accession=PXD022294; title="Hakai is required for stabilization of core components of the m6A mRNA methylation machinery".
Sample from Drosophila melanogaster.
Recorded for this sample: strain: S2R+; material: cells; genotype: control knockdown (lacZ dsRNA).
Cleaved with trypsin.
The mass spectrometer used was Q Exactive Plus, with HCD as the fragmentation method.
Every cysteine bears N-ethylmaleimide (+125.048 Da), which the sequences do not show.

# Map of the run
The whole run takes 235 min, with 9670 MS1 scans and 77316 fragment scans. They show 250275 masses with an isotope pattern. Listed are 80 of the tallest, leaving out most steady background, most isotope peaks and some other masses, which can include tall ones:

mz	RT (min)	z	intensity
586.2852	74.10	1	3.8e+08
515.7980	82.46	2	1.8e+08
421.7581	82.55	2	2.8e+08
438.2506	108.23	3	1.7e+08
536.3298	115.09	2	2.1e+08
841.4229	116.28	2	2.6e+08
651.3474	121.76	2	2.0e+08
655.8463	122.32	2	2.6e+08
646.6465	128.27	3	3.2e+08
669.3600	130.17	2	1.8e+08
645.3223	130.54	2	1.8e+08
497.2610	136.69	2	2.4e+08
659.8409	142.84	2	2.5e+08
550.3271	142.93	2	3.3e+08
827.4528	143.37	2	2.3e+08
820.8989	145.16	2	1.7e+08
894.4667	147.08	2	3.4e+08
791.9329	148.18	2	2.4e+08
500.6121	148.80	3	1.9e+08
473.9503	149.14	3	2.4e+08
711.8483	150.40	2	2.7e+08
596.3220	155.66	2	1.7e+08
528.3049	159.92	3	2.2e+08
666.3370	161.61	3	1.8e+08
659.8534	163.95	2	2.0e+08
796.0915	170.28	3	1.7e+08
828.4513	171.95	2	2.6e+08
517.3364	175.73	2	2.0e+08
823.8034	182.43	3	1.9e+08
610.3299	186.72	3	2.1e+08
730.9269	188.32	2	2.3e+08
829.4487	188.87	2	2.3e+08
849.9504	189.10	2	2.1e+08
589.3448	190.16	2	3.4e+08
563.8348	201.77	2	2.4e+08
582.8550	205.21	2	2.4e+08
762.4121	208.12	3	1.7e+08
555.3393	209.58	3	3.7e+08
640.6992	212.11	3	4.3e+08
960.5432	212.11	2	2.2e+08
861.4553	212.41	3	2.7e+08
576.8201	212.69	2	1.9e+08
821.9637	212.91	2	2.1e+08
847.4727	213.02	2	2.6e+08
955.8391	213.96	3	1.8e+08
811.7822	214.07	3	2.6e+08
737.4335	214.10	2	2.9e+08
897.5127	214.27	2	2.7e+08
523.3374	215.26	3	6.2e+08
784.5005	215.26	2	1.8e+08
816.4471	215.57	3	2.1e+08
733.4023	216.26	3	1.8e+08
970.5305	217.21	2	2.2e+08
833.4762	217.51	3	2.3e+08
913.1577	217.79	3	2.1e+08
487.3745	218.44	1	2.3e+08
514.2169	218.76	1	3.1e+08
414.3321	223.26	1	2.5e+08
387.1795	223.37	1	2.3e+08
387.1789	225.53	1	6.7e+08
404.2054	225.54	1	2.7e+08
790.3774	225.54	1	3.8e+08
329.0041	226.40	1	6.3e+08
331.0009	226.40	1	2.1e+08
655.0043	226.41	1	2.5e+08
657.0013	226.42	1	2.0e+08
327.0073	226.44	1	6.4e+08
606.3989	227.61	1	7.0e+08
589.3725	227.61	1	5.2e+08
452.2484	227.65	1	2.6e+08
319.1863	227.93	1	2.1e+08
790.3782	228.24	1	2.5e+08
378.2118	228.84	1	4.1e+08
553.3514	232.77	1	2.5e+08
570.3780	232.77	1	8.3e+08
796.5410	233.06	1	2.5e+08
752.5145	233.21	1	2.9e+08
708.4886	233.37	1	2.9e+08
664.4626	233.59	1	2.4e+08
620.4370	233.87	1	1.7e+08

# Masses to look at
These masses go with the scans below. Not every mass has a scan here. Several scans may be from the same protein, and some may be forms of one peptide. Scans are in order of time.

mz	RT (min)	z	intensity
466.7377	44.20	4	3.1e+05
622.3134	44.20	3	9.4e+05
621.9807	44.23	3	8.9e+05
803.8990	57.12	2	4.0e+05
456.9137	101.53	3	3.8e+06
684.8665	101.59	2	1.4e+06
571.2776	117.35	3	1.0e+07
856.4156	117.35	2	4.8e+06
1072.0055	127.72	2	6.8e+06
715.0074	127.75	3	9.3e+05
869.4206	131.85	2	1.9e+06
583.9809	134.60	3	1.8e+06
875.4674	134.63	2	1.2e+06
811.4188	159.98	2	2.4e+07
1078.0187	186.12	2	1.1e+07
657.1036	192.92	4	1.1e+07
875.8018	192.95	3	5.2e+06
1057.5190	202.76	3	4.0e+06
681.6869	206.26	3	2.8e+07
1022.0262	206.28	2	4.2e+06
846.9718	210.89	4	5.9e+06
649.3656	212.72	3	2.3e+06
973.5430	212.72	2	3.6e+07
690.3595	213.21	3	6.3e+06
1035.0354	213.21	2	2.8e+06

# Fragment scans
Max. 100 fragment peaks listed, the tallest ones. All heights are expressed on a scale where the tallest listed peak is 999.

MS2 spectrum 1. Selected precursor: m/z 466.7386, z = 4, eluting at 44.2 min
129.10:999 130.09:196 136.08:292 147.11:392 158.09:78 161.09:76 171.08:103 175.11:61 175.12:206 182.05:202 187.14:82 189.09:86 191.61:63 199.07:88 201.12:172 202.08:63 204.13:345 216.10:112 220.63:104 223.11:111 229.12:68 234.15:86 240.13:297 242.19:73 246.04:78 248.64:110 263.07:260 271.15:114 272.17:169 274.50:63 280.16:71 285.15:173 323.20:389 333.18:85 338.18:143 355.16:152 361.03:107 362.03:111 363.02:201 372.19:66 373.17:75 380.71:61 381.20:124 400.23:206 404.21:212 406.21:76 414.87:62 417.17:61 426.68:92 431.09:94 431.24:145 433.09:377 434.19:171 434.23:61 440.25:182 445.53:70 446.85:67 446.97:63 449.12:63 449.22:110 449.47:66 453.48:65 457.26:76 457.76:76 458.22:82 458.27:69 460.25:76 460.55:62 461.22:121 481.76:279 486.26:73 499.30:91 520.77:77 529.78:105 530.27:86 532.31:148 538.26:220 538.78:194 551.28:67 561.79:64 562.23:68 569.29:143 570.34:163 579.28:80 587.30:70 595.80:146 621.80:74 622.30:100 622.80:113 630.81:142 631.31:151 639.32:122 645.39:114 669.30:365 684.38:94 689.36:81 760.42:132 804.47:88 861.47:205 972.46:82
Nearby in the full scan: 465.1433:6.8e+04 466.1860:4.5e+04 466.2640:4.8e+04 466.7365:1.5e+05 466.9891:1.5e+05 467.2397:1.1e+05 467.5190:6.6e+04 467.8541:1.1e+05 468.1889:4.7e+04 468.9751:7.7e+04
Match: EKDITSNNTTDLKAEGK (prob. 99%)
What each peak is: y1-H2O 129.10; y1-NH3 130.09; y1 147.11; y2 204.13; b2-H2O 240.13; b5-H2O++ 285.15; y6++ 323.20; y3 333.18; b3-H2O 355.16; b3 373.17; y7++ 380.71; y4 404.21; internal TSNN 417.17; y8++ 431.24; y9++ 481.76; b4 486.26; y10-H2O++ 529.78; y10-NH3++ 530.27; y5 532.31; y10++ 538.78; b5-H2O 569.29; b5 587.30; y11++ 595.80; y12-NH3++ 630.81; y12-NH3++ isotope 631.31; y12++ 639.32; y6 645.39; y7 760.42; y8 861.47

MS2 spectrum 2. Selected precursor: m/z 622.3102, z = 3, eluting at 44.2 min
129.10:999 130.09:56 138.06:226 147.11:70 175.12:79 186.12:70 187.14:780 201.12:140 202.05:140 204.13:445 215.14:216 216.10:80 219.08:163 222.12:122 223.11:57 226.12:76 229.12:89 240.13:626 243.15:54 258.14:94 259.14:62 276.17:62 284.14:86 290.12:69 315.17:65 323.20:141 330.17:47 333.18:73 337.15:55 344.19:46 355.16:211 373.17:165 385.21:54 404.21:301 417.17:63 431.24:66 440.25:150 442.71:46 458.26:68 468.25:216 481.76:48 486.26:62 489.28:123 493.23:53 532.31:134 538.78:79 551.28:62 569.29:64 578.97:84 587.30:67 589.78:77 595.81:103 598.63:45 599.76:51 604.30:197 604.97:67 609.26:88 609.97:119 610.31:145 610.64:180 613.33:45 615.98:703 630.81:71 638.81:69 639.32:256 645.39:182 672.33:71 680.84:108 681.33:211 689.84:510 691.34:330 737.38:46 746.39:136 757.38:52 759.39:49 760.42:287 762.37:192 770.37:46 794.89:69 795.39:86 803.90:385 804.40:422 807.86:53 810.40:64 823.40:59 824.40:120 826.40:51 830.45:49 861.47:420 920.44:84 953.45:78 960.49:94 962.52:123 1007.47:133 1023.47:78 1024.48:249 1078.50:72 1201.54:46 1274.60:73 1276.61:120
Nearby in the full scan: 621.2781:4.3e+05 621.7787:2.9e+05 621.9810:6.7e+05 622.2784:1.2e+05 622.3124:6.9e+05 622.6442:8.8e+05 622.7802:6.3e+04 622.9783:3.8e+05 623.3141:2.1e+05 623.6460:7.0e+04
Match: EKDITSNNTTDLKAEGK via the M+1 peak (prob. 90%)
What each peak is: y1-H2O 129.10; y1-NH3 130.09; y1 147.11; y2-H2O 186.12; internal IT-CO 187.14; internal DI-CO 201.12; y2 204.13; internal IT 215.14; internal NT 216.10; internal DI 229.12; b2-H2O 240.13; b2 258.14; y3-H2O 315.17; y6++ 323.20; internal DIT 330.17; y3 333.18; b3-H2O 355.16; b3 373.17; y4 404.21; internal TSNN 417.17; y8++ 431.24; b8-H2O++ 442.71; a4 458.26; b4-H2O 468.25; y9++ 481.76; b4 486.26; b9-H2O++ 493.23; y5 532.31; y10++ 538.78; b5-H2O 569.29; y16+++ 578.97; y11++ 595.81; p-H2O+++ 615.98; y12-NH3++ 630.81; y12++ 639.32; y6 645.39; y13-H2O++ 680.84; y13-NH3++ 681.33; y13++ 689.84; y14-H2O++ 737.38; y14++ 746.39; b14-H2O++ 757.38; y7 760.42; b7-H2O 770.37; y15-H2O++ 794.89; y15-NH3++ 795.39; y15++ 803.90; y15++ isotope 804.40; y8 861.47; y9 962.52; b11-H2O 1201.54

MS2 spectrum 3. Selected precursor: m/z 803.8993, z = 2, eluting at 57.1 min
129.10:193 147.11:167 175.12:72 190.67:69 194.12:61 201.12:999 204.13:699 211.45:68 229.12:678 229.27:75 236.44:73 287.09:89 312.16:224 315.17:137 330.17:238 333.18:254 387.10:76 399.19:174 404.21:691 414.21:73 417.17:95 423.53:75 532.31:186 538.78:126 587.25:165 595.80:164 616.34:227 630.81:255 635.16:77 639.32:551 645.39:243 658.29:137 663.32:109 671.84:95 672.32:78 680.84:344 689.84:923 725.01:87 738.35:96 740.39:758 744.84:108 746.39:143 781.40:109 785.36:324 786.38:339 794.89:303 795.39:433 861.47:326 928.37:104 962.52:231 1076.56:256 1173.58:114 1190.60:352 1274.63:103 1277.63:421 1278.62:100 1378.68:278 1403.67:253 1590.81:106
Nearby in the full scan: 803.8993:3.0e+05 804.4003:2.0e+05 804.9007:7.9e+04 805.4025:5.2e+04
Compared with scan 1, the neutral mass is about 257.14 Da lighter. Shared peaks include that scan's y3, y4, y5, y6, y8, y10++, y11++ and y12++. Shifted by that mass: that scan's b4 to 229.12 (b2 here), b5 to 330.17 (b3 here).
Match: DITSNNTTDLKAEGK (prob. 99%)
What each peak is: y1-H2O 129.10; y1 147.11; a2 201.12; y2 204.13; b2 229.12; b3-H2O 312.16; y3-H2O 315.17; b3 330.17; y3 333.18; b4-H2O 399.19; y4 404.21; internal TSNN 417.17; y5 532.31; y10++ 538.78; y11++ 595.80; y12-NH3++ 630.81; y12++ 639.32; y6 645.39; y13-H2O++ 680.84; y13++ 689.84; y14++ 746.39; p-H2O++ 794.89; p-NH3++ 795.39; y8 861.47; y9 962.52; y10 1076.56; y11-NH3 1173.58; y11 1190.60; b12 1274.63; y12 1277.63; y13 1378.68; b13 1403.67

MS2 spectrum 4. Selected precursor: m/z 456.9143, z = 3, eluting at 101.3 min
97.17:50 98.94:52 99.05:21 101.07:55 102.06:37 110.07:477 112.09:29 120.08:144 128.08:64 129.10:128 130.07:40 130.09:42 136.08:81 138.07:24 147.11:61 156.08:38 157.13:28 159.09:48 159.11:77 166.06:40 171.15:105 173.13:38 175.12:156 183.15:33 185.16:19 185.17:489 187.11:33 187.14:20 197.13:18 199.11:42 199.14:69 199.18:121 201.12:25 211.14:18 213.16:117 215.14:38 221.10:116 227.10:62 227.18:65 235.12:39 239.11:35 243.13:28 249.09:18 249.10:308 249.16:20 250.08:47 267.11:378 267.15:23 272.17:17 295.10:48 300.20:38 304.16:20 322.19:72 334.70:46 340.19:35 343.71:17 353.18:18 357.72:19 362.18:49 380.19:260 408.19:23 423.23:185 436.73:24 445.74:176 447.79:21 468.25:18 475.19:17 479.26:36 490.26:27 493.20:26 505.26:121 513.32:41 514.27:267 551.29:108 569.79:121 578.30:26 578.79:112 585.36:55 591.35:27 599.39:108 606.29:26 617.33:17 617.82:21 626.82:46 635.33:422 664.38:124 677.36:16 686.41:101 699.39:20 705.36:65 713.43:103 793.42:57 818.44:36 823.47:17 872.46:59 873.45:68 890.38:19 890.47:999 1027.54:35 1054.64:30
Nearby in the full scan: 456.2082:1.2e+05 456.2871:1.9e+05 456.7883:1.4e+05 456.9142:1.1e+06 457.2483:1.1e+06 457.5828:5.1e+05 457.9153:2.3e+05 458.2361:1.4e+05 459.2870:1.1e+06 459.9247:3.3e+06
Match: VLEHPELQTFR (prob. 99%)
What each peak is: Q immonium 101.07; E immonium 102.06; H immonium 110.07; R-NH3 immonium 112.09; F immonium 120.08; y1 175.12; a2 185.17; internal PE-CO 199.11; b2 213.16; internal LE-CO 215.14; internal PE 227.10; internal HP 235.12; internal EH-CO 239.11; internal LE 243.13; internal EH-H2O 249.10; internal EH 267.11; y4-H2O++ 267.15; y2 322.19; internal PEL 340.19; b6++ 353.18; internal LEH-H2O 362.18; internal LEH 380.19; y3 423.23; y7-H2O++ 436.73; y7++ 445.74; internal PELQ 468.25; b4 479.26; internal LQTF 490.26; internal EHPE 493.20; y8-H2O++ 505.26; y8++ 514.27; y4 551.29; y9-H2O++ 569.79; y9++ 578.79; y10-NH3++ 626.82; y10++ 635.33; y5 664.38; a6 677.36; b6 705.36; y6 793.42; b7 818.44; y7-H2O 872.46; y7-NH3 873.45; y7 890.47; y8 1027.54

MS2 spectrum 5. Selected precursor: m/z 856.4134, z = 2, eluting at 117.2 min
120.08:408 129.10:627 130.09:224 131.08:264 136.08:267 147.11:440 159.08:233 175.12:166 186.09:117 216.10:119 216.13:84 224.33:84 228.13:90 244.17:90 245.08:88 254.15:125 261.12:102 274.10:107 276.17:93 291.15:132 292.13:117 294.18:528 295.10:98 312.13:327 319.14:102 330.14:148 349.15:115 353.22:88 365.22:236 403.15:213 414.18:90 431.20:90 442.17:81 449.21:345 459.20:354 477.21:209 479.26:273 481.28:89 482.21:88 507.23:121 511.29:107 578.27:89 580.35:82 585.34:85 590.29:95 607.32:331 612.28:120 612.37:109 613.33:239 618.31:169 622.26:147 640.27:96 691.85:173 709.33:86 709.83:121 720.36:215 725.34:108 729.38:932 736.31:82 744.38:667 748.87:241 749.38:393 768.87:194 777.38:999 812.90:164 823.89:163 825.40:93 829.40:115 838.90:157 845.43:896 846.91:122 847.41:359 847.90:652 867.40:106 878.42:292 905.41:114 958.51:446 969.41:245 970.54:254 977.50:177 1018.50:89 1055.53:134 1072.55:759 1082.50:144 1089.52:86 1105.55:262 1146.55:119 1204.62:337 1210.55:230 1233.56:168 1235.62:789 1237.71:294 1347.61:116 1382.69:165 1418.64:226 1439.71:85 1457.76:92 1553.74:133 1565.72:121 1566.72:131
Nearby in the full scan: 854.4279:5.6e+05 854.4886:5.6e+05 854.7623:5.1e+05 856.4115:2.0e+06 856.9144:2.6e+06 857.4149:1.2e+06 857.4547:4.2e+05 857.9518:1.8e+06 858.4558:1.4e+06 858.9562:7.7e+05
Match: SAGGGFYNLTHQNAFK (prob. 99%)
What each peak is: F immonium 120.08; y1-H2O 129.10; y1-NH3 130.09; a2 131.08; Y immonium 136.08; y1 147.11; b2 159.08; internal NA 186.09; b3 216.10; internal NL 228.13; y2-H2O 276.17; y2 294.18; b5-H2O 312.13; internal GGGF 319.14; b5 330.14; y3 365.22; a6 449.21; b6-H2O 459.20; b6 477.21; y4 479.26; internal GFYN 482.21; y5-NH3 590.29; y5 607.32; a7 612.28; y10++ 618.31; b7-H2O 622.26; b7 640.27; y11++ 691.85; b14++ 709.83; y12++ 720.36; b8-H2O 736.31; y6 744.38; y13++ 748.87; y13++ isotope 749.38; y14-NH3++ 768.87; y14++ 777.38; y15++ 812.90; y7 845.43; p-H2O++ 847.41; p-NH3++ 847.90; b9 867.40; y8 958.51; y9-NH3 1055.53; y9 1072.55; b12 1233.56; y10 1235.62; b13 1347.61; y11 1382.69; b14 1418.64; y12 1439.71; y14 1553.74; b15 1565.72; b15 isotope 1566.72
Likely interfering peptide: SADEVQIDEFAANM[+15.9949]R (2+), giving y1 175.12; b3 274.10; b4 403.15; y4 507.23; y5 578.27; y6 725.34; y8 969.41; y9 1082.50; y10 1210.55

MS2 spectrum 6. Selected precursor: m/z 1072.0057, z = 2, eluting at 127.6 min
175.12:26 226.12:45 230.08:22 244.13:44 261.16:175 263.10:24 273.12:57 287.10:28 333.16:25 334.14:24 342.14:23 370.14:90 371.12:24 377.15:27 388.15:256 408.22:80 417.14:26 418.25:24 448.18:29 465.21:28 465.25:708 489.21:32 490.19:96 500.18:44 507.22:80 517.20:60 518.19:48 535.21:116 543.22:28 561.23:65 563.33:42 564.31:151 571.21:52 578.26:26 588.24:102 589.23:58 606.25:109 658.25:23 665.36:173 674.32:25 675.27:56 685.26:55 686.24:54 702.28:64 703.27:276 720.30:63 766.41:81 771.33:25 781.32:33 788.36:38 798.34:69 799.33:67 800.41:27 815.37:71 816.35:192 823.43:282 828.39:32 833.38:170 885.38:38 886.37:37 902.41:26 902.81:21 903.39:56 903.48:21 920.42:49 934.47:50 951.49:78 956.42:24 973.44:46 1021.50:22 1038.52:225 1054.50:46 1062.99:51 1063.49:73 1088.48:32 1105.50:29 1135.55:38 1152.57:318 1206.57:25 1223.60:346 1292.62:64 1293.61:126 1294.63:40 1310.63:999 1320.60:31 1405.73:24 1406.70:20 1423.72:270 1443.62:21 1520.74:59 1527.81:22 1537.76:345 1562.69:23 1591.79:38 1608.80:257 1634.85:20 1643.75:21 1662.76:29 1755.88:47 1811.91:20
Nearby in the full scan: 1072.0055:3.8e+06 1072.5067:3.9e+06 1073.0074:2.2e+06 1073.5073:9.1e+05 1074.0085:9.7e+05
Match: TGNDFANLSANSQGTTVGFNK (prob. 99%)
What each peak is: internal ND 230.08; y2-NH3 244.13; y2 261.16; internal DF 263.10; b3 273.12; internal GND 287.10; internal FAN 333.16; internal DFA 334.14; b4-H2O 370.14; b4-NH3 371.12; internal NDF 377.15; b4 388.15; y3 408.22; internal NDFA 448.18; y4 465.25; a5 507.22; b5-H2O 517.20; b5-NH3 518.19; b5 535.21; y5 564.31; a6 578.26; b6-H2O 588.24; b6-NH3 589.23; b6 606.25; y6 665.36; b7-H2O 702.28; b7-NH3 703.27; b7 720.30; y7 766.41; b8-H2O 815.37; b8-NH3 816.35; y8 823.43; b8 833.38; b9-H2O 902.41; b9-NH3 903.39; b9 920.42; y9-NH3 934.47; y9 951.49; b10-H2O 973.44; y10 1038.52; p-NH3++ 1063.49; b11-NH3 1088.48; b11 1105.50; y11 1152.57; y12-NH3 1206.57; y12 1223.60; y13-H2O 1292.62; y13-NH3 1293.61; y13 1310.63; y14-NH3 1406.70; y14 1423.72; y15-NH3 1520.74; y15 1537.76; y16 1608.80; y17 1755.88

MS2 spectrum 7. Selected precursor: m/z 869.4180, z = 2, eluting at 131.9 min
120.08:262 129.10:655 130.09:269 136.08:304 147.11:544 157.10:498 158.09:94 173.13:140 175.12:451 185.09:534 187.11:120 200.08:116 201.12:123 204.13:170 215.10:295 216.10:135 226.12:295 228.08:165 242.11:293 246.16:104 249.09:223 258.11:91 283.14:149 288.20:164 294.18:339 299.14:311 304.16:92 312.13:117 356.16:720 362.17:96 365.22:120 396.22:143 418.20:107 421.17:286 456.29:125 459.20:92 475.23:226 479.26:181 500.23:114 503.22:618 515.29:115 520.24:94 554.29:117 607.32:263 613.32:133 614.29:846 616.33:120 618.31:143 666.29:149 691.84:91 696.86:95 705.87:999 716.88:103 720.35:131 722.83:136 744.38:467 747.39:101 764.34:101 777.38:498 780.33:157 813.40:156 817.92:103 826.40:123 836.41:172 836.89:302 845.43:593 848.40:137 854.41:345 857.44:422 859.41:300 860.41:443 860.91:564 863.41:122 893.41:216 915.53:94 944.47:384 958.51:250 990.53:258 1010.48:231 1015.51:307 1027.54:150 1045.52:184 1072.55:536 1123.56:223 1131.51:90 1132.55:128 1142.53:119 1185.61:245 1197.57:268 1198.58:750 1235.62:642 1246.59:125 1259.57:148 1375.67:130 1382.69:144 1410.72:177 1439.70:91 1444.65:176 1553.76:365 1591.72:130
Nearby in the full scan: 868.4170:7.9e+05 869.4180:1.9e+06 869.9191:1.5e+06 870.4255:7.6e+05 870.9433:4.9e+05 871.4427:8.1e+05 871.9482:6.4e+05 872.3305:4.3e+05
Relative to scan 5, this peptide measures about 26.01 Da heavier. Recurring here: that scan's y10, y10++, y11, y11++, y12, y12++, y14 and y14++. Shifted by that mass: scan 5's b2 to 185.09, b3 to 242.11, b5 to 356.16, b6 to 503.22, b7 to 666.29.
Match: [+26.0157]-SAGGGFYNLTHQNAFK (prob. 85%)
What each peak is: F immonium 120.08; y1-H2O 129.10; y1-NH3 130.09; Y immonium 136.08; y1 147.11; a2 157.10; b2 185.09; b3 242.11; y2 294.18; b4 299.14; b5 356.16; y3 365.22; a6 475.23; y4 479.26; b6 503.22; y5 607.32; y10++ 618.31; b7 666.29; y11++ 691.84; y12++ 720.35; b14++ 722.83; y6 744.38; y14++ 777.38; b8 780.33; y7 845.43; p-H2O++ 860.41; p-NH3++ 860.91; b9 893.41; y8 958.51; y9 1072.55; b11 1131.51; y10 1235.62; b12 1259.57; y11 1382.69; y12 1439.70; b14 1444.65; y14 1553.76; b15 1591.72

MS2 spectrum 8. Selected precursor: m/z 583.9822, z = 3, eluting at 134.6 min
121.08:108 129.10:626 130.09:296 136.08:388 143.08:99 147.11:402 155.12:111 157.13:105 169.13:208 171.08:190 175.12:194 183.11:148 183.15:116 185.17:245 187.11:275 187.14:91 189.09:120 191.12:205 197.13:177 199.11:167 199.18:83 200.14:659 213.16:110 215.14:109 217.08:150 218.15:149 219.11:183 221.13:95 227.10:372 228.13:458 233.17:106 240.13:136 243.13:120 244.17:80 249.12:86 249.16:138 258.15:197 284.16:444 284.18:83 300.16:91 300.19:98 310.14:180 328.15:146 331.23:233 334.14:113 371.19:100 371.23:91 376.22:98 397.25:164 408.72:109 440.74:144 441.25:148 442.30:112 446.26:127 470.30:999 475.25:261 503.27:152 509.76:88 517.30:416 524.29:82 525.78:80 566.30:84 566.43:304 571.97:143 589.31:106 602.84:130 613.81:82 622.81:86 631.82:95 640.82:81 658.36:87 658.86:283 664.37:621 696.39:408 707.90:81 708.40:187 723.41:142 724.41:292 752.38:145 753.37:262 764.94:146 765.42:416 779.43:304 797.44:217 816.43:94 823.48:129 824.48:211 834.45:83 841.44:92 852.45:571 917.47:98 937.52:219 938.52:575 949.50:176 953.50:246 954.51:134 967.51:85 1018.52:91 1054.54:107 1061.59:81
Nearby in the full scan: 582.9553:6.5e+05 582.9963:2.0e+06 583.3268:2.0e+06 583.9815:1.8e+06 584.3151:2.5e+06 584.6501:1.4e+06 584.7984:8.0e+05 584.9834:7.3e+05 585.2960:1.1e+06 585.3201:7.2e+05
Match: KELVPETTSTFADLAK (prob. 99%)
What each peak is: y1-H2O 129.10; y1-NH3 130.09; y1 147.11; y2-H2O 200.14; y2 218.15; b2-H2O 240.13; b2 258.15; b5++ 284.18; internal ADL 300.16; internal PET-H2O 310.14; internal PET 328.15; y3 331.23; internal FAD 334.14; internal ADLA 371.19; b3 371.23; b8-H2O++ 440.74; b8-H2O++ isotope 441.25; a4 442.30; y4 446.26; b4 470.30; y5 517.30; y12-H2O++ 631.82; y12++ 640.82; y6 664.37; b6 696.39; y7 765.42; b7-H2O 779.43; b7 797.44; y8 852.45; y9 953.50; b9-H2O 967.51; y10 1054.54

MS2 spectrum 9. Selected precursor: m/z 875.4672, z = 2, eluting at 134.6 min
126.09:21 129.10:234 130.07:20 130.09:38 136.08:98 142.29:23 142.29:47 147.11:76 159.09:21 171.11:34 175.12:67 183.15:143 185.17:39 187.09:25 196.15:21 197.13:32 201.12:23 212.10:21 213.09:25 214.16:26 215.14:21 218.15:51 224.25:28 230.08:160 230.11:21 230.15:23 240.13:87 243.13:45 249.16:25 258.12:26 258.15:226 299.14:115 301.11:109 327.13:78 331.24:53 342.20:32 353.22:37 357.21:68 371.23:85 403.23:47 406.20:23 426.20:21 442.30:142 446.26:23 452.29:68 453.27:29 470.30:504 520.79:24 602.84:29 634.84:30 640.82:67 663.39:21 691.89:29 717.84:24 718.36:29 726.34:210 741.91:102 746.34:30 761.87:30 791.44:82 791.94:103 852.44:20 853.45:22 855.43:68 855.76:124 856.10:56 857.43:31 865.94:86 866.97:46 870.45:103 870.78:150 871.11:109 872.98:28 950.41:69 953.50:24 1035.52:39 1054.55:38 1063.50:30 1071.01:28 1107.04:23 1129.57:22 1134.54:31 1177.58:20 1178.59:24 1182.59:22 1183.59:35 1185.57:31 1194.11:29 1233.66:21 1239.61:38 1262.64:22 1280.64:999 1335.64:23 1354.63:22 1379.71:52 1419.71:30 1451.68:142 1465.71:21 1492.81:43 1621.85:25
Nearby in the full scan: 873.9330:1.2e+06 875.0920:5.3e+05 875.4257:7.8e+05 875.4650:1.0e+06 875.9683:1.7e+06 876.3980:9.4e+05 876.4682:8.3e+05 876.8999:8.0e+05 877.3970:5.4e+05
The same neutral mass as scan 8, in a different charge state and at about the same time. Recurring here: that scan's y1, y2, y3, y4, y8, y9, y10 and y12++.
Match: KELVPETTSTFADLAK (prob. 99%)
What each peak is: y1-H2O 129.10; y1-NH3 130.09; y1 147.11; internal VP 197.13; y2-NH3 201.12; internal EL-CO 215.14; y2 218.15; a2 230.15; b2-H2O 240.13; internal EL 243.13; b2 258.15; y3 331.24; internal ELV 342.20; b3-H2O 353.22; b3 371.23; a4 442.30; y4 446.26; b4-H2O 452.29; b4-NH3 453.27; b4 470.30; y12++ 640.82; y8 852.44; y8 isotope 853.45; y9 953.50; y10 1054.55; y11 1183.59; y12-H2O 1262.64; y12 1280.64; y13 1379.71; b13 1419.71; y14 1492.81; y15 1621.85

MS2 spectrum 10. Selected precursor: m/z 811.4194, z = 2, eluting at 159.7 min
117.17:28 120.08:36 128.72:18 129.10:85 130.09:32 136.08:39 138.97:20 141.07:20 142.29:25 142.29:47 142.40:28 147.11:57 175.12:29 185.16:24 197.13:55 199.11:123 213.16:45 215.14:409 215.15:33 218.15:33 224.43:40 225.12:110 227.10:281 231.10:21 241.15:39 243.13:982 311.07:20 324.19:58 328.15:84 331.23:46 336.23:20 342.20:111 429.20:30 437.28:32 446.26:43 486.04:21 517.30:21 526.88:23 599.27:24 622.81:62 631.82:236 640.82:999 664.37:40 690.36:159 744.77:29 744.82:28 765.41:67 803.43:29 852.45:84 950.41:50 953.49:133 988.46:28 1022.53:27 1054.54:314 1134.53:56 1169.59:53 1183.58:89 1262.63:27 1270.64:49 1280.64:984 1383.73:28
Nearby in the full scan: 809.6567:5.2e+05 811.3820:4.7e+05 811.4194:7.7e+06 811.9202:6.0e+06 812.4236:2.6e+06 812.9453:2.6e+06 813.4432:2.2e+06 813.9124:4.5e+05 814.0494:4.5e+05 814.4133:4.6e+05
Relative to scan 9, this peptide measures about 128.10 Da lighter. Recurring here: scan 9's y3, y4, y8, y9, y10, y11, y12 and y12++. Moved by the same mass: that scan's b3 to 243.13 (b2 here), b4 to 342.20 (b3 here).
Match: ELVPETTSTFADLAK (prob. 99%)
What each peak is: F immonium 120.08; y1-H2O 129.10; y1-NH3 130.09; y1 147.11; internal LV-CO 185.16; internal VP 197.13; internal PE-CO 199.11; internal LV 213.16; a2 215.14; y2 218.15; b2-H2O 225.12; internal PE 227.10; internal ET 231.10; b2 243.13; b3-H2O 324.19; internal PET 328.15; y3 331.23; b3 342.20; internal PETT 429.20; y4 446.26; y5 517.30; y12-H2O++ 631.82; y12++ 640.82; y6 664.37; y13++ 690.36; y7 765.41; y8 852.45; y9 953.49; y10 1054.54; y11 1183.58; y12-H2O 1262.63; y12 1280.64

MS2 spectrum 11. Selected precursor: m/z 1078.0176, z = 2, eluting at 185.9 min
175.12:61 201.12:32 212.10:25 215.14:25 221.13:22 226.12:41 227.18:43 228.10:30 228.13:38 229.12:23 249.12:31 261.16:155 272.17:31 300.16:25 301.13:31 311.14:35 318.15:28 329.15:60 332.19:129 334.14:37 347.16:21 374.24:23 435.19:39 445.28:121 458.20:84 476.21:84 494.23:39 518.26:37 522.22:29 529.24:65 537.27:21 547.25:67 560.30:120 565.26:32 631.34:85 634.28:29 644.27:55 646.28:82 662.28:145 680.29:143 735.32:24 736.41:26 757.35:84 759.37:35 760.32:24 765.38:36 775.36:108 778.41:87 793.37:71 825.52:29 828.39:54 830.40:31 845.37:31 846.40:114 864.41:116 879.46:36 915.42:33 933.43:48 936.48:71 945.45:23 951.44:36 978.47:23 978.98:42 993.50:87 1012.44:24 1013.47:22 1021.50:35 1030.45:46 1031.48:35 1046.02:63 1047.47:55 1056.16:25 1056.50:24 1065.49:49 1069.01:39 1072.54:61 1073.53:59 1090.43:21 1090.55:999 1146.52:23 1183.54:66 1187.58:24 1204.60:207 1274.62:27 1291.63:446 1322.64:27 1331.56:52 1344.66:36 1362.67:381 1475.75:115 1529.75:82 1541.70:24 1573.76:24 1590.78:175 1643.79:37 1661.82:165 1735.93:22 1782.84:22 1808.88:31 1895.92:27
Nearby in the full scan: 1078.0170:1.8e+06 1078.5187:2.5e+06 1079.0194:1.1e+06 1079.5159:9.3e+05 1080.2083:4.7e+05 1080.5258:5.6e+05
Match: TGSTFADLASNPGGTFADLANK (prob. 99%)
What each peak is: internal DL-CO 201.12; internal NP 212.10; internal TF-CO 221.13; b3-H2O 228.10; internal DL 229.12; internal TF 249.12; y2 261.16; internal ADL 300.16; b4-H2O 329.15; y3 332.19; internal FAD 334.14; b4 347.16; internal TFAD 435.19; y4 445.28; b5-H2O 476.21; b5 494.23; y11-NH3++ 537.27; b6-H2O 547.25; y5 560.30; b6 565.26; y6 631.34; b7-H2O 662.28; b7 680.29; a8 765.38; b8-H2O 775.36; y7 778.41; b8 793.37; b9-H2O 846.40; b9 864.41; y8 879.46; b10-H2O 933.43; y9 936.48; b10 951.44; y10 993.50; b11-H2O 1047.47; b11 1065.49; p-H2O++ 1069.01; y11-H2O 1072.54; y11-NH3 1073.53; y11 1090.55; y12-NH3 1187.58; y12 1204.60; y13 1291.63; y14-H2O 1344.66; y14 1362.67; y15 1475.75; y16-NH3 1573.76; y16 1590.78; y17-H2O 1643.79; y17 1661.82; y18 1808.88

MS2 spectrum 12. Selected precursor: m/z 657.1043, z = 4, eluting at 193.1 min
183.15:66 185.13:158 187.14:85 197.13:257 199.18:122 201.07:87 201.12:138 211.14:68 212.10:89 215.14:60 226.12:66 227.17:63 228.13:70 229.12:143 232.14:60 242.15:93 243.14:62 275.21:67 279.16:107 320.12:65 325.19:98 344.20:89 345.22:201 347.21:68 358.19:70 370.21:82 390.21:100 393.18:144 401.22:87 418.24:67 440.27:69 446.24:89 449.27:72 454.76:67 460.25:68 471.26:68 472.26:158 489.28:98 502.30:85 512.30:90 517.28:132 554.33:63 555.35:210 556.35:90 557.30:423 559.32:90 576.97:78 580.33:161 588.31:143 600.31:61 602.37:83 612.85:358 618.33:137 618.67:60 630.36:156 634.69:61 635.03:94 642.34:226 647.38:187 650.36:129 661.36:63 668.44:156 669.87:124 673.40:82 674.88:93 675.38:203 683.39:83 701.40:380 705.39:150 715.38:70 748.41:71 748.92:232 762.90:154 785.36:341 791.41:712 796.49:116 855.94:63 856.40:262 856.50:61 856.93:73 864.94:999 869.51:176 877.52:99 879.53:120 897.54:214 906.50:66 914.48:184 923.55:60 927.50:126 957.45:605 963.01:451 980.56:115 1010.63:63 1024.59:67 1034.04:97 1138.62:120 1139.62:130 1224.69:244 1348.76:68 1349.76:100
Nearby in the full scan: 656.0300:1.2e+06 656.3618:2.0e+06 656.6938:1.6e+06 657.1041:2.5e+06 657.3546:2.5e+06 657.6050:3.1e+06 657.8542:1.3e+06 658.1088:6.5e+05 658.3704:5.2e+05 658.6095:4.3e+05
Match: LAFGGIAAPVFGDANPFGGHKVNLQK (prob. 99%)
What each peak is: b2 185.13; internal GGI 228.13; internal GIA 242.15; internal FGD 320.12; internal PVF 344.20; internal PVFG 401.22; a5 418.24; b5 446.24; y4 502.30; b6 559.32; y16+++ 576.97; a7 602.37; y11++ 612.85; b7 630.36; y18+++ 642.34; y12-NH3++ 661.36; y12++ 669.87; a8 673.40; b8-H2O 683.39; b8 701.40; y13++ 705.39; y14++ 762.90; y15++ 791.41; y16-H2O++ 855.94; y16++ 864.94; y17++ 914.48; y8 923.55; y18++ 963.01; y9 980.56; y20++ 1034.04; y11 1224.69
Likely interfering peptide: LDNKFPIDFDLM[+15.9949]ILKK (3+), giving b2 229.12; y2 275.21; b4 471.26; b5 618.33; b6 715.38; y9 1138.62; y11 1348.76

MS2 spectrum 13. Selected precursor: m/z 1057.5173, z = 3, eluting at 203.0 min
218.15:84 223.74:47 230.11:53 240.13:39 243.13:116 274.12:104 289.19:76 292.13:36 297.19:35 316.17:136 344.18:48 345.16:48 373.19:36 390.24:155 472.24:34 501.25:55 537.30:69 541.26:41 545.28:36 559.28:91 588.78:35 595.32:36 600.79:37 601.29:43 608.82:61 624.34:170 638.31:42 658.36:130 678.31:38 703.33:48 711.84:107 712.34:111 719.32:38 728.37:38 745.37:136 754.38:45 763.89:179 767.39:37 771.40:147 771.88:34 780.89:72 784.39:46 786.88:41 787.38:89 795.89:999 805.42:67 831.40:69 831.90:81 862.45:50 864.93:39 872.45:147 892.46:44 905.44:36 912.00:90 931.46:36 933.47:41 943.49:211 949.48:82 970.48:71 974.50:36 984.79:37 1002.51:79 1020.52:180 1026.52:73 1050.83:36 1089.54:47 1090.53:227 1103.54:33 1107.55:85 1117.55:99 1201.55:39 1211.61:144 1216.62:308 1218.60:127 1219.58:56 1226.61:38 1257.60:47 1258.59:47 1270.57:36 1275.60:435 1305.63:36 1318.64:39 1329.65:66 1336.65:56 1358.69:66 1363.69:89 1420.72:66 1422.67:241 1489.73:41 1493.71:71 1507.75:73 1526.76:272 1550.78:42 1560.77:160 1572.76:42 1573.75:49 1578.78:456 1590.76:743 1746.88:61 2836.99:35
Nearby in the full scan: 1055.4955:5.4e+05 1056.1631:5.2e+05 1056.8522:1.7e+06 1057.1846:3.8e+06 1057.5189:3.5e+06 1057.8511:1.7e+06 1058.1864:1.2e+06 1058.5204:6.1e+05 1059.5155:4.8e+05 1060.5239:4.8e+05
Match: IETQSPAKDFVFGSAPAFGQM[+15.9949]ATFSFTAAK via the M+2 peak (prob. 99%)
What each peak is: y2 218.15; internal TQ 230.11; internal APA 240.13; b2 243.13; internal FGS-H2O 274.12; y3 289.19; internal FGS 292.13; internal PAK 297.19; internal PAF 316.17; b3 344.18; internal PAFG 373.19; y4 390.24; b4 472.24; internal PAFGQ 501.25; y5 537.30; b5-H2O 541.26; b5 559.28; y11-H2O++ 600.79; y11-H2O++ isotope 601.29; b11++ 608.82; y6 624.34; y12++ 638.31; internal PAKDFV 658.36; y13-NH3++ 703.33; y13++ 711.84; y13++ isotope 712.34; b14-H2O++ 745.37; b14++ 754.38; y15-CH4SO++ 763.89; y7 771.40; b15-H2O++ 780.89; y15-H2O++ 786.88; y15-NH3++ 787.38; y15++ 795.89; y16++ 831.40; y16++ isotope 831.90; b17-H2O++ 864.93; y8 872.45; y9 943.49; b9 970.48; y10-CH4SO 1026.52; y10 1090.53; b10 1117.55; y11-NH3 1201.55; y12-CH4SO 1211.61; b11 1216.62; y12-H2O 1257.60; y12-NH3 1258.59; y12 1275.60; y25++ 1305.63; b12 1363.69; b13 1420.72; y13 1422.67; b14-H2O 1489.73; y14 1493.71; b14 1507.75; y15-CH4SO 1526.76; a15 1550.78; b15-H2O 1560.77; y15-H2O 1572.76; y15-H2O isotope 1573.75; b15 1578.78; y15 1590.76; b17 1746.88

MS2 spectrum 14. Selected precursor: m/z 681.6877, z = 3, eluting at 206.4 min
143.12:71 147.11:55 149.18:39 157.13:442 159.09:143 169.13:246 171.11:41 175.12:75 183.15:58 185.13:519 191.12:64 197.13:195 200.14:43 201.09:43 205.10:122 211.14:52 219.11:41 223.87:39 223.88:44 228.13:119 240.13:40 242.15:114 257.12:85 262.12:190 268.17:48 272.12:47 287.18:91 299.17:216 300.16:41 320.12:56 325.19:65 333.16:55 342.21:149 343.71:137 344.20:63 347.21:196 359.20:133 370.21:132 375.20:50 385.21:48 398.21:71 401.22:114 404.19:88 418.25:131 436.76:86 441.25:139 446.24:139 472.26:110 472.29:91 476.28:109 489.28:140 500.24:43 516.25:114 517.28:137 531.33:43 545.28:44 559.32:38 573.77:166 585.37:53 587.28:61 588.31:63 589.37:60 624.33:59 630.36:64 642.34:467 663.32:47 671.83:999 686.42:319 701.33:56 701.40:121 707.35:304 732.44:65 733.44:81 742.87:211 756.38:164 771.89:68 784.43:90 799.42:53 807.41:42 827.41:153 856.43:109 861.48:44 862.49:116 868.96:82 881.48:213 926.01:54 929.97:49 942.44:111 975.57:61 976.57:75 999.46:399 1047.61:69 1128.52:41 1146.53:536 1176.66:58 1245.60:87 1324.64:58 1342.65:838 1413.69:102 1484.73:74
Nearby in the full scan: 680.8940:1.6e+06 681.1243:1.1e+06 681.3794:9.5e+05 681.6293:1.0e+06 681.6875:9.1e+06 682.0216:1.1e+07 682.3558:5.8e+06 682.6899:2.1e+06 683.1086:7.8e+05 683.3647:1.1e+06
Relative to scan 12, the neutral mass is about 582.35 Da lighter. Shared peaks include scan 12's b2, b5, b6, b7 and b8. Shifted by that mass, divided by the ion's charge: scan 12's y9 to 398.21 (y4 here), y11 to 642.34 (y6 here), y15++ to 500.24 (y10++ here), y16++ to 573.77 (y11++ here), y18++ to 671.83 (y13++ here).
Match: LAFGGIAAPVFGDANPFGGHK (prob. 99%)
What each peak is: internal GI-CO 143.12; y1 147.11; a2 157.13; internal PV-CO 169.13; internal GI 171.11; b2 185.13; internal AF-CO 191.12; internal PV 197.13; internal FG 205.10; internal AF 219.11; internal GGI 228.13; internal AAP 240.13; internal GIA 242.15; internal FGG 262.12; internal APV 268.17; internal GGIA 299.17; internal FGD 320.12; internal AFGG 333.16; internal PVF 344.20; internal FGGI 375.20; y4 398.21; internal PVFG 401.22; a5 418.25; b5 446.24; y10++ 500.24; internal PVFGD 516.25; a6 531.33; y5 545.28; b6 559.32; y11++ 573.77; internal PVFGDA 587.28; b7 630.36; y6 642.34; y13-NH3++ 663.32; y13++ 671.83; b8 701.40; y14++ 707.35; y15++ 742.87; y7 756.38; y8 827.41; y18++ 856.43; y19++ 929.97; y9 942.44; y10 999.46; y11-H2O 1128.52; y11 1146.53; y12 1245.60; y13-H2O 1324.64; y13 1342.65; y14 1413.69; y15 1484.73

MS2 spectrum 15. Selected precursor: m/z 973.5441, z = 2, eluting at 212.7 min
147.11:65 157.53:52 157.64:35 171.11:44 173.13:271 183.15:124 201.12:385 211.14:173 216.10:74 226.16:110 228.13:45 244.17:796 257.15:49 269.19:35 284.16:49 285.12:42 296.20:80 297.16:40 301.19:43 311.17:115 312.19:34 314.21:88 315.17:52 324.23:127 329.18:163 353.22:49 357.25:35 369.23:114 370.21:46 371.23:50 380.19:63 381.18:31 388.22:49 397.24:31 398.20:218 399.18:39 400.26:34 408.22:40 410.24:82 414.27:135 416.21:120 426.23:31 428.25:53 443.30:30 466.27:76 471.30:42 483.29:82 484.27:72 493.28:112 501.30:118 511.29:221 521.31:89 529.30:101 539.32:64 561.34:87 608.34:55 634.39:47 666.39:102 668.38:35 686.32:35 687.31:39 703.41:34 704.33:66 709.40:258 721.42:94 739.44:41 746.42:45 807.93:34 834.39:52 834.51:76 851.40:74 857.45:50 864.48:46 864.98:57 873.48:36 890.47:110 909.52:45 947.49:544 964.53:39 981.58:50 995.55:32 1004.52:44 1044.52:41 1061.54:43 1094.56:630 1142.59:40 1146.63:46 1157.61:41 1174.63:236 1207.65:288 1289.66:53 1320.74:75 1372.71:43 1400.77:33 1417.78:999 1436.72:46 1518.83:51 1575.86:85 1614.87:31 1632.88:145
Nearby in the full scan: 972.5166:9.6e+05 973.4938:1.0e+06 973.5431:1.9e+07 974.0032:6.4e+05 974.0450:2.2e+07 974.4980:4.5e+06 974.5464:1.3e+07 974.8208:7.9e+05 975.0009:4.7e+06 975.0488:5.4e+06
Match: SIIGGTPLLFGGSNAFGIPK (prob. 99%)
What each peak is: y1 147.11; internal IG 171.11; a2 173.13; internal PL-CO 183.15; b2 201.12; internal PL 211.14; internal GGT 216.10; y2-H2O 226.16; internal IGG 228.13; y2 244.17; b3-H2O 296.20; internal TPL 312.19; b3 314.21; internal PLL 324.23; internal IGGT 329.18; b4-H2O 353.22; y3 357.25; b4 371.23; y4-NH3 397.24; a5 400.26; b5-H2O 410.24; y4 414.27; b5 428.25; internal PLLF 471.30; a6 501.30; b6-H2O 511.29; b6 529.30; y5 561.34; b7-H2O 608.34; y14++ 709.40; b8-H2O 721.42; b8 739.44; y7 746.42; y17-H2O++ 807.93; b9-H2O 834.51; y18-H2O++ 864.48; y18-H2O++ isotope 864.98; y18++ 873.48; y9 890.47; y10 947.49; p-H2O++ 964.53; b10-H2O 981.58; y11 1094.56; y12 1207.65; y13 1320.74; y14-NH3 1400.77; y14 1417.78; y15 1518.83; y16 1575.86; y17-H2O 1614.87; y17 1632.88

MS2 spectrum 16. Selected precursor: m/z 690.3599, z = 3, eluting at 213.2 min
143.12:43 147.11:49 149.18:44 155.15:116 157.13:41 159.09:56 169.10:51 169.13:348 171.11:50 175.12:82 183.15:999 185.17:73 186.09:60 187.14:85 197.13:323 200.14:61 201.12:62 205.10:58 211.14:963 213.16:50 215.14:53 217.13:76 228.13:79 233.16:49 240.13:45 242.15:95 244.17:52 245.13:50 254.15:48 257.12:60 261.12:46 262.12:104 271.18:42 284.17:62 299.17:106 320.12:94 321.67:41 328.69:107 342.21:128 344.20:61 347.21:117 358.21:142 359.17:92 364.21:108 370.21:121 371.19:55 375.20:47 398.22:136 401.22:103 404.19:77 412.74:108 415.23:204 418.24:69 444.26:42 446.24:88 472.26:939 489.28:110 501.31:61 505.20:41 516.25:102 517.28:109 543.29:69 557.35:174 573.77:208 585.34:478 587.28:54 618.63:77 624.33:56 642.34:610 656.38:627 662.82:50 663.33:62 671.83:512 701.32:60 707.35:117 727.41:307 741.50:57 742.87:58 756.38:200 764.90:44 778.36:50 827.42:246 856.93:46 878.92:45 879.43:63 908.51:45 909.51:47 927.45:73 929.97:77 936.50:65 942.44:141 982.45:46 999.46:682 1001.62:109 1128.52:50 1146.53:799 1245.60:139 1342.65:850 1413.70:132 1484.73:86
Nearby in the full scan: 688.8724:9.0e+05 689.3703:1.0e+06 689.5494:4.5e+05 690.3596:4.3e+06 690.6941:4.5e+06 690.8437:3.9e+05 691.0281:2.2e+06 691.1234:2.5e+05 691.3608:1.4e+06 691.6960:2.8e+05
Against scan 14, this peptide measures about 26.02 Da heavier. Recurring here: that scan's y12, y13, y13++, y14, y14++, y15, y15++ and y19++. Shifted by that mass: that scan's b2 to 211.14, b5 to 472.26, b6 to 585.34, b7 to 656.38, b8 to 727.41.
Match: [+26.0157]-LAFGGIAAPVFGDANPFGGHK (prob. 90%)
What each peak is: internal GI-CO 143.12; y1 147.11; internal AP 169.10; internal PV-CO 169.13; internal GI 171.11; a2 183.15; internal AN 186.09; internal PV 197.13; internal FG 205.10; b2 211.14; internal PF-CO 217.13; internal GGI 228.13; internal AAP 240.13; internal GIA 242.15; internal PF 245.13; internal FGG 262.12; y2 284.17; internal GGIA 299.17; internal FGD 320.12; y6++ 321.67; internal PVF 344.20; b3 358.21; internal NPF 359.17; internal FGGI 375.20; y4 398.22; internal PVFG 401.22; b4 415.23; a5 444.26; b5 472.26; internal PVFGD 516.25; a6 557.35; y11++ 573.77; b6 585.34; internal PVFGDA 587.28; y6 642.34; b7 656.38; y13-H2O++ 662.82; y13-H2O++ isotope 663.33; y13++ 671.83; y14++ 707.35; b8 727.41; y15++ 742.87; y7 756.38; y8 827.42; y19++ 929.97; y9 942.44; y10-NH3 982.45; y10 999.46; y11-H2O 1128.52; y11 1146.53; y12 1245.60; y13 1342.65; y14 1413.70; y15 1484.73

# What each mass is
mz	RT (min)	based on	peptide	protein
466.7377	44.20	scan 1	EKDITSNNTTDLKAEGK	Nup358
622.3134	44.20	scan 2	EKDITSNNTTDLKAEGK via the M+1 peak	Nup358
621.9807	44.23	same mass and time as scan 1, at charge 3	EKDITSNNTTDLKAEGK	Nup358
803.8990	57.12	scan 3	DITSNNTTDLKAEGK	Nup358
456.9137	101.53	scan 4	VLEHPELQTFR	Nup358
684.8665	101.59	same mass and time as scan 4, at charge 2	VLEHPELQTFR	Nup358
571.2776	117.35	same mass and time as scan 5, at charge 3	SAGGGFYNLTHQNAFK	Nup358
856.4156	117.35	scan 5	SAGGGFYNLTHQNAFK	Nup358
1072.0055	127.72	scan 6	TGNDFANLSANSQGTTVGFNK	Nup358
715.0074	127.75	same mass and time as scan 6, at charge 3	TGNDFANLSANSQGTTVGFNK	Nup358
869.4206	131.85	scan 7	[+26.0157]-SAGGGFYNLTHQNAFK	Nup358
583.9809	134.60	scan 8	KELVPETTSTFADLAK	Nup358
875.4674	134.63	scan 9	KELVPETTSTFADLAK	Nup358
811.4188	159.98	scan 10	ELVPETTSTFADLAK	Nup358
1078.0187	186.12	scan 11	TGSTFADLASNPGGTFADLANK	Nup358
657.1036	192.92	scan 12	LAFGGIAAPVFGDANPFGGHKVNLQK	Nup358
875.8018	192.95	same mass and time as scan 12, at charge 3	LAFGGIAAPVFGDANPFGGHKVNLQK	Nup358
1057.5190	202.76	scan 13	IETQSPAKDFVFGSAPAFGQM[+15.9949]ATFSFTAAK via the M+2 peak	Nup358
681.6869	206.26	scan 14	LAFGGIAAPVFGDANPFGGHK	Nup358
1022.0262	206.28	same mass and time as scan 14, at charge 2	LAFGGIAAPVFGDANPFGGHK	Nup358
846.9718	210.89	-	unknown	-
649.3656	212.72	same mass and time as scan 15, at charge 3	SIIGGTPLLFGGSNAFGIPK	Nup358
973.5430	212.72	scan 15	SIIGGTPLLFGGSNAFGIPK	Nup358
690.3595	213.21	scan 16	[+26.0157]-LAFGGIAAPVFGDANPFGGHK	Nup358
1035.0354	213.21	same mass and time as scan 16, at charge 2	[+26.0157]-LAFGGIAAPVFGDANPFGGHK	Nup358

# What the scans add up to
- Scans 1, 2, 3, 4, 5, 6, 7, 8, 9, 10, 11, 12, 13, 14, 15 and 16: 12 peptides of E3 SUMO-protein ligase RanBP2 (Nup358, A0A0B4K7J2). These scans cover residues 2350-2375, 2384-2433, 2437-2453, 2456-2530 and 2606-2616 of its 2718 residues.